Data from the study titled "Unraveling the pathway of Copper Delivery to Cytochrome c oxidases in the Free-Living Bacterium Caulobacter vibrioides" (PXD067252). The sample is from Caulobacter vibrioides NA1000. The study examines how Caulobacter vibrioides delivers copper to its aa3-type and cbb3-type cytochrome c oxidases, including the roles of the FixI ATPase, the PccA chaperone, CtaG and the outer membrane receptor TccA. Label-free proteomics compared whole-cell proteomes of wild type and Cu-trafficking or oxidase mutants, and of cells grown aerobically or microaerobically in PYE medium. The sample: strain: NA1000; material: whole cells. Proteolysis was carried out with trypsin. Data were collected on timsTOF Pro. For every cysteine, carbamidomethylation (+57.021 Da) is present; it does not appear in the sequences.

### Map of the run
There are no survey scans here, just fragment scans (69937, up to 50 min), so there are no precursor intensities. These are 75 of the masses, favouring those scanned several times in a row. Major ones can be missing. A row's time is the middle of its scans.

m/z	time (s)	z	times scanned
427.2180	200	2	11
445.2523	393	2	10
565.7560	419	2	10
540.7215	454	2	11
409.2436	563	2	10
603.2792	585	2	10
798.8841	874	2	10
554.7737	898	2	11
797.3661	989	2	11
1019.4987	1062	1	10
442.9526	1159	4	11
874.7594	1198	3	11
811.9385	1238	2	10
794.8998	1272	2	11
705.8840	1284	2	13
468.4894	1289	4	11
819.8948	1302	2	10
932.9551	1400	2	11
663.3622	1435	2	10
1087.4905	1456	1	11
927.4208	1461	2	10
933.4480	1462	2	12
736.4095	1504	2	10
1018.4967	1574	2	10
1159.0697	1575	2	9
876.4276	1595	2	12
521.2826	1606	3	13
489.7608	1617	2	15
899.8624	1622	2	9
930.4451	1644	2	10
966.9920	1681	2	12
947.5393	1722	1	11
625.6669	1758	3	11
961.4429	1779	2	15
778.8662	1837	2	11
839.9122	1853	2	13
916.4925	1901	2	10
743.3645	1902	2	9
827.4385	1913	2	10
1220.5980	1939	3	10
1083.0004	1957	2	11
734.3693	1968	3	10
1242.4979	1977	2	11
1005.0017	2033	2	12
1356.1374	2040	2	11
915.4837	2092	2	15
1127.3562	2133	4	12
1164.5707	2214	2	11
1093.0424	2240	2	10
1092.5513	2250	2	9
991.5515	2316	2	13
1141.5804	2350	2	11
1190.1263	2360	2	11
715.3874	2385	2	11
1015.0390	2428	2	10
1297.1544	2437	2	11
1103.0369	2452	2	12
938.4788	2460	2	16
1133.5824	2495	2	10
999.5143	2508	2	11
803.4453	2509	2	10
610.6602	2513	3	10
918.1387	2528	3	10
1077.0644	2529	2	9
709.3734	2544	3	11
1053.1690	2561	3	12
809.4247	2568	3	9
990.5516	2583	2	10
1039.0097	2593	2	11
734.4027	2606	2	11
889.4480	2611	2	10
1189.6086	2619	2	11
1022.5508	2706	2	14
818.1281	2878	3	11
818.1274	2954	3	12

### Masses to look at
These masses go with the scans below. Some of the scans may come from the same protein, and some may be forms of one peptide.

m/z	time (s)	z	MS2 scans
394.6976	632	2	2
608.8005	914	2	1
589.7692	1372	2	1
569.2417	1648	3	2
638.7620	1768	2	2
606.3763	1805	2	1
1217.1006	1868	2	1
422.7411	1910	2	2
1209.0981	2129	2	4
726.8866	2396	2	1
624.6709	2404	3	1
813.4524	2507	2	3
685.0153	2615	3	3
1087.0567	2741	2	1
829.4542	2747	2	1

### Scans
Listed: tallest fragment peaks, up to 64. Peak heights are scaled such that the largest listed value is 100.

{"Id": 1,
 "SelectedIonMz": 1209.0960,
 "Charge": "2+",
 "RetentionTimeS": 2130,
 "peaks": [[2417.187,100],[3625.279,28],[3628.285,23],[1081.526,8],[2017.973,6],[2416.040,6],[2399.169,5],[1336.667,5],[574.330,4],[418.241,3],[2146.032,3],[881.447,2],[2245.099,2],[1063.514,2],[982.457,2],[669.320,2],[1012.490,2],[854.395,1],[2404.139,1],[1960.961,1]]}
Assigned peaks:
  418.241 y4
  574.330 y6
  881.447 y9
  1012.490 y10
  1336.667 y13
  1960.961 y19
  2017.973 y20
  2146.032 y21
  2245.099 y22
  669.320 b7
  854.395 b9
  982.457 b10
  1081.526 b11
  1063.514 b11-H2O
  2417.187 precursor
Peptide call: ATVQGPDGQQVPVQMGSYGVGVSR [99%]
Source protein: Proline--tRNA ligase (proS, B8GWT1)

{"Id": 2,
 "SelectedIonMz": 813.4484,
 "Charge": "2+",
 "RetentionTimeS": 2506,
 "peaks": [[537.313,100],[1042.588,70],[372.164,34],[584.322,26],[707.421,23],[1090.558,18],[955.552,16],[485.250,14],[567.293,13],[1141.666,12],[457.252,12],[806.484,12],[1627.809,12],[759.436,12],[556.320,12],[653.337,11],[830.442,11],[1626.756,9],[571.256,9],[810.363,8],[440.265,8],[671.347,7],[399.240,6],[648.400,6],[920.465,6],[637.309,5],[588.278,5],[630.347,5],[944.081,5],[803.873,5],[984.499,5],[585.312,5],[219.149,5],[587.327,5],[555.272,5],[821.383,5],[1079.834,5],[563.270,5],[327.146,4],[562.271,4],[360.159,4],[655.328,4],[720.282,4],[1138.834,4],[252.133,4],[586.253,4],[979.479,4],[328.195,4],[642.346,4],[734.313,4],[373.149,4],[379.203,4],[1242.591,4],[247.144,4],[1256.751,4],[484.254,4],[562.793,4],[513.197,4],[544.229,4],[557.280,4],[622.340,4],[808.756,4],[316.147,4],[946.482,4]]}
Assigned peaks:
  759.436 y7
  955.552 y9
  1042.588 y10
  1141.666 y11
  372.164 b3
  485.250 b4
  584.322 b5
  671.347 b6
  399.240 y3-H2O
  567.293 b5-NH3
  653.337 b6-H2O
  457.252 a4
  556.320 a5
Peptide call: WANLVSPVSGVVLER [90%]
Source protein: Periplasmic multidrug efflux lipoprotein (CCNA_03218, A0A0H3CCK1)
Likely co-fragmented peptide: M[Oxidation]LGQFDLVGIPPAPR (2+, m/z 813.94): y5 537.313, y7 707.421, y8 806.484, b7 821.383, b10 1090.558

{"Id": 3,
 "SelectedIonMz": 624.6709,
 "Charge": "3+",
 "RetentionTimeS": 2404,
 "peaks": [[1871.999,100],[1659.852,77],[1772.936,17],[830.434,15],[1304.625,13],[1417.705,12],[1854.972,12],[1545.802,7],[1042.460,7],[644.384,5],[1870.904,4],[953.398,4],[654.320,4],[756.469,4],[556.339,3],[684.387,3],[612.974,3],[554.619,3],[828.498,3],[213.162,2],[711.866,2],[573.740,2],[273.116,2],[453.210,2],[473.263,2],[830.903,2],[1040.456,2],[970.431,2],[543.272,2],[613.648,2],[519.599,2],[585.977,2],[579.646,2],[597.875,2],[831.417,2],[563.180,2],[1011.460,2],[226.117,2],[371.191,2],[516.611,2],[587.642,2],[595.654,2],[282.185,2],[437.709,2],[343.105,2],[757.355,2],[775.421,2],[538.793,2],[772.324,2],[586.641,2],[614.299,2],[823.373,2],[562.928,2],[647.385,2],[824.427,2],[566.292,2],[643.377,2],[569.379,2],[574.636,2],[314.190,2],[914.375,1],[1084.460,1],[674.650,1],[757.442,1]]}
Assigned peaks:
  1304.625 y10
  1417.705 y11
  1545.802 y12
  1659.852 y13
  830.434 y13 2+
  1772.936 y14
  213.162 b2
  273.116 y2-NH3
  1871.999 precursor
  371.191 IEQ internal
Peptide call: VLNKIEQIVREEMDR [90%]
Source protein: Proline--tRNA ligase (proS, B8GWT1)

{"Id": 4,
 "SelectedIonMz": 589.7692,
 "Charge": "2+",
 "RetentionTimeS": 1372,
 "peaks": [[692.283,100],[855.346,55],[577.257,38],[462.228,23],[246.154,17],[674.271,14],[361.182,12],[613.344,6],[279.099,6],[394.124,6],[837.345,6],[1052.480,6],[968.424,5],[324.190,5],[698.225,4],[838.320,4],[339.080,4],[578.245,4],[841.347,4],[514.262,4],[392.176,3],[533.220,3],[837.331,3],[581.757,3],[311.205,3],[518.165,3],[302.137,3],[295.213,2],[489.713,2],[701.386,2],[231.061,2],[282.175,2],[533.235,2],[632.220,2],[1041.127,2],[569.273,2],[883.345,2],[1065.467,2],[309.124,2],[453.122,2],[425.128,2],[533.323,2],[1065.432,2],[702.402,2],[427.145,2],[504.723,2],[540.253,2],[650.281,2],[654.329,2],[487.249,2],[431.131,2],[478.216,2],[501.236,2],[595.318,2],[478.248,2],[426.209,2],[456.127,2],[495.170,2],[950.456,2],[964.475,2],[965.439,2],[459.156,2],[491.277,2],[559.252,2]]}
Assigned peaks:
  246.154 y2
  361.182 y3
  462.228 y4
  577.257 y5
  692.283 y6
  855.346 y7
  968.424 y8
  324.190 b3
  487.249 b4
  559.252 y5-H2O
  674.271 y6-H2O
  837.331 y7-H2O
  838.320 y7-NH3
  231.061 DD internal
  279.099 YD internal
  394.124 YDD internal
  495.170 YDDT internal
Peptide call: [Glu->pyro-Glu]-EVLYDDTDAR [75%]
Source protein: Proline--tRNA ligase (proS, B8GWT1), if the peptide is right

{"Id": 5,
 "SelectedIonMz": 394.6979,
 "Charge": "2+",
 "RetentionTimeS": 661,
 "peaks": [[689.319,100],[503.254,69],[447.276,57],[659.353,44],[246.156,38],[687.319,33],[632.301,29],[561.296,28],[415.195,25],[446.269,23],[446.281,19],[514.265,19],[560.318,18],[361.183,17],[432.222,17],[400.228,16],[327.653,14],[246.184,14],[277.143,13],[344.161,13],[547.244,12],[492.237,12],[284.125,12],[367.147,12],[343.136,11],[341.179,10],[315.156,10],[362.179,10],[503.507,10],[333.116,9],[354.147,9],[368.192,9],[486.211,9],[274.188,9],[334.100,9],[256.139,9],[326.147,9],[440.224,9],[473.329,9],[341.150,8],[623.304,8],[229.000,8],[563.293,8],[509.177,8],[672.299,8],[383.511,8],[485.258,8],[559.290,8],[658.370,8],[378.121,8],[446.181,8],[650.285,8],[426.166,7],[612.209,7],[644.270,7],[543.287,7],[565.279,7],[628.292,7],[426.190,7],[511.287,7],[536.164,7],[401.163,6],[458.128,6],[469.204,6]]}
Assigned peaks:
  246.156 y2
  361.183 y3
  432.222 y4
  503.254 y5
  632.301 y6
  689.319 y7
  344.161 y3-NH3
  415.195 y4-NH3
  672.299 y7-NH3
Peptide call: VGEAADAR [99%]
Source protein: Periplasmic multidrug efflux lipoprotein (CCNA_03218, A0A0H3CCK1)

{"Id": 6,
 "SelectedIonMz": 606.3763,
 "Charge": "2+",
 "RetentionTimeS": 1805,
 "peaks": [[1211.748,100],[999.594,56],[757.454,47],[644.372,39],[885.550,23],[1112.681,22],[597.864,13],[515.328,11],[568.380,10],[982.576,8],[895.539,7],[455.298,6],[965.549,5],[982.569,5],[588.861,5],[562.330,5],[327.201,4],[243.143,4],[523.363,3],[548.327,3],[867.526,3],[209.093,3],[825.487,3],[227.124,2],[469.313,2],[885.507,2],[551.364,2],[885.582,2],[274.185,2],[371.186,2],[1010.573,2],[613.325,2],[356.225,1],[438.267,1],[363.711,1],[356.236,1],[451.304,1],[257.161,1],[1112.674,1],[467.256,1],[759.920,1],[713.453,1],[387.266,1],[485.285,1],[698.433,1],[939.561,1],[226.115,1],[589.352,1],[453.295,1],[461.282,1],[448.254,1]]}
Compared with scan 3, the neutral mass is about 660.25 Da lighter. Shifted by that mass: that scan's y10 to 644.372 (y5 here), y11 to 757.454 (y6 here), y12 to 885.550 (y7 here), y13 to 999.594 (y8 here), y14 to 1112.681 (y9 here).
Assigned peaks:
  274.185 y2
  387.266 y3
  515.328 y4
  644.372 y5
  757.454 y6
  885.550 y7
  999.594 y8
  1112.681 y9
  327.201 b3
  455.298 b4
  568.380 b5
  825.487 b7
  257.161 y2-NH3
  867.526 y7-H2O
  982.569 y8-NH3
  548.327 y9-NH3 2+
  438.267 b4-NH3
  551.364 b5-NH3
  597.864 precursor-NH3 2+
  1211.748 precursor
  243.143 NK internal
  469.313 LNKI internal
Peptide call: VLNKIEQIVR [99%]
Source protein: Proline--tRNA ligase (proS, B8GWT1)

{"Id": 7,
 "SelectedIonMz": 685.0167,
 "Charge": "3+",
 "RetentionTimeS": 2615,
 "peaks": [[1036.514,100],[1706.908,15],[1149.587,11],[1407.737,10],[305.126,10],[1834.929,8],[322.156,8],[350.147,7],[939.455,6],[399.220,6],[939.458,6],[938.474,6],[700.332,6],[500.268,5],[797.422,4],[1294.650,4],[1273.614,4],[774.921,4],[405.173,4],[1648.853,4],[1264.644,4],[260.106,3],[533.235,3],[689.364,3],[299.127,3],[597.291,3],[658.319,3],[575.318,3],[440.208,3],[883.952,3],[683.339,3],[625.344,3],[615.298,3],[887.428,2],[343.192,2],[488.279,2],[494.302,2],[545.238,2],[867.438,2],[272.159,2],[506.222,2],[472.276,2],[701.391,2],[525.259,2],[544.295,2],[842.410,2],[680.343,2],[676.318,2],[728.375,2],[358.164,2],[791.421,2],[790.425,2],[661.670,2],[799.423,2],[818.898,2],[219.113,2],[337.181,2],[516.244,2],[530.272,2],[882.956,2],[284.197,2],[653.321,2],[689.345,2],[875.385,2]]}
Assigned peaks:
  700.332 y5
  842.410 y7
  939.458 y8
  1036.514 y9
  1149.587 y10
  1264.644 y11
  689.364 y12 2+
  1648.853 y15
  1834.929 y17
  219.113 b2
  405.173 b4
  506.222 b5
  676.318 b7
  680.343 y12-H2O 2+
  545.238 b6-H2O
  658.319 b7-H2O
  272.159 TGL internal
  284.197 GLL internal
  399.220 GLLD internal
Peptide call: AFADTGLLDIPPAAHAWMR [99%]
Source protein: Threonine synthase (CCNA_03510, A0A0H3CCG0)

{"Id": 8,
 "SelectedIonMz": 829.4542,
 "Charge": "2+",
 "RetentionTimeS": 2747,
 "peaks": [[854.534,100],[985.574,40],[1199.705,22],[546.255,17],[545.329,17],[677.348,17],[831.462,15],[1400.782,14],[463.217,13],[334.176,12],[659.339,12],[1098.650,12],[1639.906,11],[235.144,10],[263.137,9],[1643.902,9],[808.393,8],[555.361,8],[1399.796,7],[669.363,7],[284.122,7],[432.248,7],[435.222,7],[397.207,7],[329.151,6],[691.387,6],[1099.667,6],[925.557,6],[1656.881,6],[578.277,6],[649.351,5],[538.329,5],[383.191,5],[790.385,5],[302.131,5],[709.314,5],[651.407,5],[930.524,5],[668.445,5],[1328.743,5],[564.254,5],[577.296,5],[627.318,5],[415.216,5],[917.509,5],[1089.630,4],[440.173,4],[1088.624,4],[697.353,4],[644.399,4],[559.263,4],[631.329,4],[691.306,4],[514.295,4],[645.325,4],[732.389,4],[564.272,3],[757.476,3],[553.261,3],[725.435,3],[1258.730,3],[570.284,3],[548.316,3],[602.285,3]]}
Assigned peaks:
  555.361 y5
  668.445 y6
  854.534 y7
  925.557 y8
  1088.624 y9
  1258.730 y11
  1400.782 y13
  329.151 b3
  570.284 b6
  538.329 y5-NH3
  651.407 y6-NH3
  440.173 b5-NH3
  553.261 b6-NH3
  334.176 GIY internal
  1089.630 y9 M+1
Peptide call: QEAAGIYAWLPLGLR [99%]
Source protein: Proline--tRNA ligase (proS, B8GWT1)

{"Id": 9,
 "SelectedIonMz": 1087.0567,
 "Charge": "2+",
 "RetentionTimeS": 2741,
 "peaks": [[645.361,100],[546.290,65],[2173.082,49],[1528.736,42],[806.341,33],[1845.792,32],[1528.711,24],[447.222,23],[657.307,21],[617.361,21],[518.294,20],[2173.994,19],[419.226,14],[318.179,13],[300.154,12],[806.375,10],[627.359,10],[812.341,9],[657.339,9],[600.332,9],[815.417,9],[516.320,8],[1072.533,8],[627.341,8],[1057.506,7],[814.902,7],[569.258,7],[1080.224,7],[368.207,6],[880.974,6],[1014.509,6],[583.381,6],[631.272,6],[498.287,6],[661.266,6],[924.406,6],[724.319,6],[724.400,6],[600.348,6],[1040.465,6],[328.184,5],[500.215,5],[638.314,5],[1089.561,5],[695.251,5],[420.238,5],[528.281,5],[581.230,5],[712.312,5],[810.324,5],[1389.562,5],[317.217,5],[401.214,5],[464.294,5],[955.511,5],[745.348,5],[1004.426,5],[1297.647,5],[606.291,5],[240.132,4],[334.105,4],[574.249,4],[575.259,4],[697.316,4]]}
Assigned peaks:
  317.217 y3
  1528.736 y15
  300.154 b3
  447.222 b4
  546.290 b5
  645.361 b6
  518.294 y5-NH3
  657.307 y13-NH3 2+
  528.281 b5-H2O
  724.400 b7-H2O
  419.226 a4
  617.361 a6
  2173.082 precursor
  318.179 VAF internal
Peptide call: EVAFVVPTGNFGDAYAAFVAK [90%]
Source protein: Threonine synthase (CCNA_03510, A0A0H3CCG0)

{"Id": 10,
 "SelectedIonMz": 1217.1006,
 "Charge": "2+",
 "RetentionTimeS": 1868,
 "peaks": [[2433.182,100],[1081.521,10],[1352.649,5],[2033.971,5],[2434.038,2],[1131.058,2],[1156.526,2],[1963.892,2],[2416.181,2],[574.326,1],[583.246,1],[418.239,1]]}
Compared with scan 1, this peptide measures about 16.01 Da heavier. The peaks in common include scan 1's b11, y4 and y6. Shifted by that mass: scan 1's y13 to 1352.649, y20 to 2033.971.
Assigned peaks:
  418.239 y4
  574.326 y6
  1156.526 y11
  1352.649 y13
  2033.971 y20
  1131.058 y22 2+
  1081.521 b11
  2433.182 precursor
Peptide call: ATVQGPDGQQVPVQM[Oxidation]GSYGVGVSR [90%]
Source protein: Proline--tRNA ligase (proS, B8GWT1)

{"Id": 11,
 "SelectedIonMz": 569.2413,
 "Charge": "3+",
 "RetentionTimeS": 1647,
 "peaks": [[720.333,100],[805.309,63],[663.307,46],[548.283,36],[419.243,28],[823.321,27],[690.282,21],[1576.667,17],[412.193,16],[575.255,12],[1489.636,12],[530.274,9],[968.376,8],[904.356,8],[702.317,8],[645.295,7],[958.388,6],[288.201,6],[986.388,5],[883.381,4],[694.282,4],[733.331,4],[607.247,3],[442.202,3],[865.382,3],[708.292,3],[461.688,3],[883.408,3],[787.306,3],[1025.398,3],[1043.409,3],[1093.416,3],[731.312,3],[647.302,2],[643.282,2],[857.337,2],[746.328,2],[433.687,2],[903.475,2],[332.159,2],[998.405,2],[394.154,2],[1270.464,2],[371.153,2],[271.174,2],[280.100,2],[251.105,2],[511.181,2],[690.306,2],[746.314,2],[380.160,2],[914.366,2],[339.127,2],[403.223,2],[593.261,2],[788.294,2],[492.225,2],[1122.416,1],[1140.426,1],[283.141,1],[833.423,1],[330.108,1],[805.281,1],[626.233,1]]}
Assigned peaks:
  288.201 y2
  419.243 y3
  548.283 y4
  663.307 y5
  332.159 y5 2+
  720.333 y6
  883.408 y7
  442.202 y7 2+
  998.405 y8
  1489.636 y12
  1576.667 y13
  593.261 b5
  708.292 b6
  823.321 b7
  986.388 b8
  1043.409 b9
  271.174 y2-NH3
  530.274 y4-H2O
  645.295 y5-H2O
  702.317 y6-H2O
  865.382 y7-H2O
  433.687 y7-NH3 2+
  412.193 b4-H2O
  575.255 b5-H2O
  690.282 b6-H2O
  805.309 b7-H2O
  968.376 b8-H2O
  1025.398 b9-H2O
  1140.426 b10-H2O
  1270.464 b11-NH3
  958.388 a8
Peptide call: ESGRYDDYGDEMLR [99%]
Source protein: Proline--tRNA ligase (proS, B8GWT1)

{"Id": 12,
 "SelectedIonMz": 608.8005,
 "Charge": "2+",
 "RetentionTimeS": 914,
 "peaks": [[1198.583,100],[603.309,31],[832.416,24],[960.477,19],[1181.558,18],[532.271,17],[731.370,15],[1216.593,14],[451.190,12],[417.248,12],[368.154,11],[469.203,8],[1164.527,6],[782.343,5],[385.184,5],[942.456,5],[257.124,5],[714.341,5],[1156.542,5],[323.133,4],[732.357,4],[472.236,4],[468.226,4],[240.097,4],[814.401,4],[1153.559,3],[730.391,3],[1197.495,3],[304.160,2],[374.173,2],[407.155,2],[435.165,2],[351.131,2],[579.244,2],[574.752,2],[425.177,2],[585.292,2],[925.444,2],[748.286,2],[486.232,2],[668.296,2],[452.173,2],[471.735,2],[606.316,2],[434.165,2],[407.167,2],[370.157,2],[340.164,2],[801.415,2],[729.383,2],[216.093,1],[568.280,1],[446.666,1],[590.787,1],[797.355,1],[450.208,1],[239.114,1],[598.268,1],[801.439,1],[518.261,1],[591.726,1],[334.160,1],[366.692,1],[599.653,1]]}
Assigned peaks:
  304.160 y2
  417.248 y3
  532.271 y4
  603.309 y5
  731.370 y6
  832.416 y7
  960.477 y8
  257.124 b2
  385.184 b3
  486.232 b4
  714.341 y6-NH3
  814.401 y7-H2O
  942.456 y8-H2O
  471.735 y8-H2O 2+
  239.114 b2-H2O
  240.097 b2-NH3
  368.154 b3-NH3
  468.226 b4-H2O
  469.203 b4-NH3
  668.296 b6-NH3
  782.343 b7-H2O
  1216.593 precursor
Peptide call: QQQTQADLER [99%]
Source protein: Periplasmic multidrug efflux lipoprotein (CCNA_03218, A0A0H3CCK1)

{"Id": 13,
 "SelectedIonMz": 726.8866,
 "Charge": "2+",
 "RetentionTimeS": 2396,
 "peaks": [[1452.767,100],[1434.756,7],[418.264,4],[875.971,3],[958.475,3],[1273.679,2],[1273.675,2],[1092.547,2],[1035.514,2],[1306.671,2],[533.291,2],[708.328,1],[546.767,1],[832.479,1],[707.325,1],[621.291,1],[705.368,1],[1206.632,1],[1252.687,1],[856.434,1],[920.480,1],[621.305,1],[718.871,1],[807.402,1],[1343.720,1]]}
Assigned peaks:
  418.264 y4
  533.291 y5
  832.479 y8
  621.305 b6
  708.328 b7
  807.402 b8
  920.480 b9
  1035.514 b10
  1092.547 b11
  546.767 b11 2+
  1306.671 b13
  1452.767 precursor
Peptide call: HT[Dehydrated]ASLESVLDGLTK [20%]; or HTAS[Dehydrated]LESVLDGLTK [10%]; or HTASLE[Dehydrated]SVLDGLTK [5%]
Source protein: Proline--tRNA ligase (proS, B8GWT1), if the peptide is right

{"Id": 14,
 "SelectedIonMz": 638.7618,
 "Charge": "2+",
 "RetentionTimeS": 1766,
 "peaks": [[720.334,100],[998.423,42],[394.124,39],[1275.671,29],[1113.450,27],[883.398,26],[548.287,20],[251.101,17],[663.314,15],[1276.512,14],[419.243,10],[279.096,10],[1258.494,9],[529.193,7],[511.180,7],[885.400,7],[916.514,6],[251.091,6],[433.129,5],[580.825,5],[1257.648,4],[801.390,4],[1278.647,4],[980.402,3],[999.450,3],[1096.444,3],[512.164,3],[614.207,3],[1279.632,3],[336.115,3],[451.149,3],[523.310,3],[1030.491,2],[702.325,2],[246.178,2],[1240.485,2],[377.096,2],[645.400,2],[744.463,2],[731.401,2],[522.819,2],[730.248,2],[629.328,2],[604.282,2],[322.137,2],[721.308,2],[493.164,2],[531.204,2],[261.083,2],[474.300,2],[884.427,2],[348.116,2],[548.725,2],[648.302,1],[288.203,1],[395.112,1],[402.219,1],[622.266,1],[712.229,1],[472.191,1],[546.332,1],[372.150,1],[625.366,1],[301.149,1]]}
Compared with scan 11, the neutral mass is about 429.19 Da lighter. Shared peaks include scan 11's y2, y3, y4, y5, y6, y7 and y8. Moved by the same mass: scan 11's b6 to 279.096 (b2 here), b7 to 394.124 (b3 here), b9 to 614.207 (b5 here).
Assigned peaks:
  288.203 y2
  419.243 y3
  548.287 y4
  663.314 y5
  720.334 y6
  883.398 y7
  998.423 y8
  1113.450 y9
  279.096 b2
  394.124 b3
  614.207 b5
  402.219 y3-NH3
  702.325 y6-H2O
  261.083 b2-H2O
  251.101 a2
  1276.512 precursor
Peptide call: YDDYGDEMLR [99%]
Source protein: Proline--tRNA ligase (proS, B8GWT1)

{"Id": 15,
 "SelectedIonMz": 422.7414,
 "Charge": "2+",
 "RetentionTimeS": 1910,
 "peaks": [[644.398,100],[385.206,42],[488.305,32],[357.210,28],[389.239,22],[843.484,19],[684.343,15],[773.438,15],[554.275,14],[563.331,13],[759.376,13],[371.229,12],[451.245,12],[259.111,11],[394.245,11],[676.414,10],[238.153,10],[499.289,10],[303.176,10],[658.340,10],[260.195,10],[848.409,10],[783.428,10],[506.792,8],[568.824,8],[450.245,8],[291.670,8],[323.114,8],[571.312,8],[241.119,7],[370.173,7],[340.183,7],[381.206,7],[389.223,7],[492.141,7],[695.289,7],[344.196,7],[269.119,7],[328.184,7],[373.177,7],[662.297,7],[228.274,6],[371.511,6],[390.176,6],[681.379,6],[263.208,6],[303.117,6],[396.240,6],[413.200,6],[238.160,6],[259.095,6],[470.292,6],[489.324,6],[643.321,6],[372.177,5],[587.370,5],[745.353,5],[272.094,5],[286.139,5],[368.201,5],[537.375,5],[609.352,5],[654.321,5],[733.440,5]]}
Assigned peaks:
  260.195 y2
  389.239 y3
  488.305 y4
  587.370 y5
  644.398 y6
  773.438 y7
  371.229 y3-H2O
  470.292 y4-H2O
  286.139 EGV internal
  328.184 VVE internal
  385.206 EGVV internal
Peptide call: AEGVVEIK [99%]
Source protein: Proline--tRNA ligase (proS, B8GWT1)

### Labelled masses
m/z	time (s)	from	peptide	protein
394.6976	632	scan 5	VGEAADAR	Periplasmic multidrug efflux lipoprotein (A0A0H3CCK1)
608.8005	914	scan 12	QQQTQADLER	Periplasmic multidrug efflux lipoprotein (A0A0H3CCK1)
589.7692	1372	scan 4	[Glu->pyro-Glu]-EVLYDDTDAR (uncertain)	proS, if the peptide is right
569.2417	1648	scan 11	ESGRYDDYGDEMLR	proS
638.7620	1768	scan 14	YDDYGDEMLR	proS
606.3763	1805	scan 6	VLNKIEQIVR	proS
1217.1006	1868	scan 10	ATVQGPDGQQVPVQM[Oxidation]GSYGVGVSR	proS
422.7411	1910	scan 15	AEGVVEIK	proS
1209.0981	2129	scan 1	ATVQGPDGQQVPVQMGSYGVGVSR	proS
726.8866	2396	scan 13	HT[Dehydrated]ASLESVLDGLTK (only a guess)	proS, if the peptide is right
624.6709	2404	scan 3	VLNKIEQIVREEMDR	proS
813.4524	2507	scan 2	WANLVSPVSGVVLER	Periplasmic multidrug efflux lipoprotein (A0A0H3CCK1)
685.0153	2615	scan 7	AFADTGLLDIPPAAHAWMR	Threonine synthase (A0A0H3CCG0)
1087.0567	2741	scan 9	EVAFVVPTGNFGDAYAAFVAK	Threonine synthase (A0A0H3CCG0)
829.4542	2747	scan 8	QEAAGIYAWLPLGLR	proS

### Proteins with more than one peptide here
- Scans 1, 3, 6, 8, 10, 11, 14 and 15: 7 peptides of Proline--tRNA ligase (proS, B8GWT1). These scans cover residues 34-63, 82-95, 299-322 and 411-418 of its 443 residues. Scans 4 and 13 may belong here too.
- Scans 2, 5 and 12: 3 peptides of Periplasmic multidrug efflux lipoprotein (CCNA_03218, A0A0H3CCK1). These scans cover residues 105-114, 159-173 and 236-243 of its 358 residues.
- Scans 7 and 9: 2 peptides of Threonine synthase (CCNA_03510, A0A0H3CCG0). These scans cover residues 247-267 and 337-355 of its 465 residues.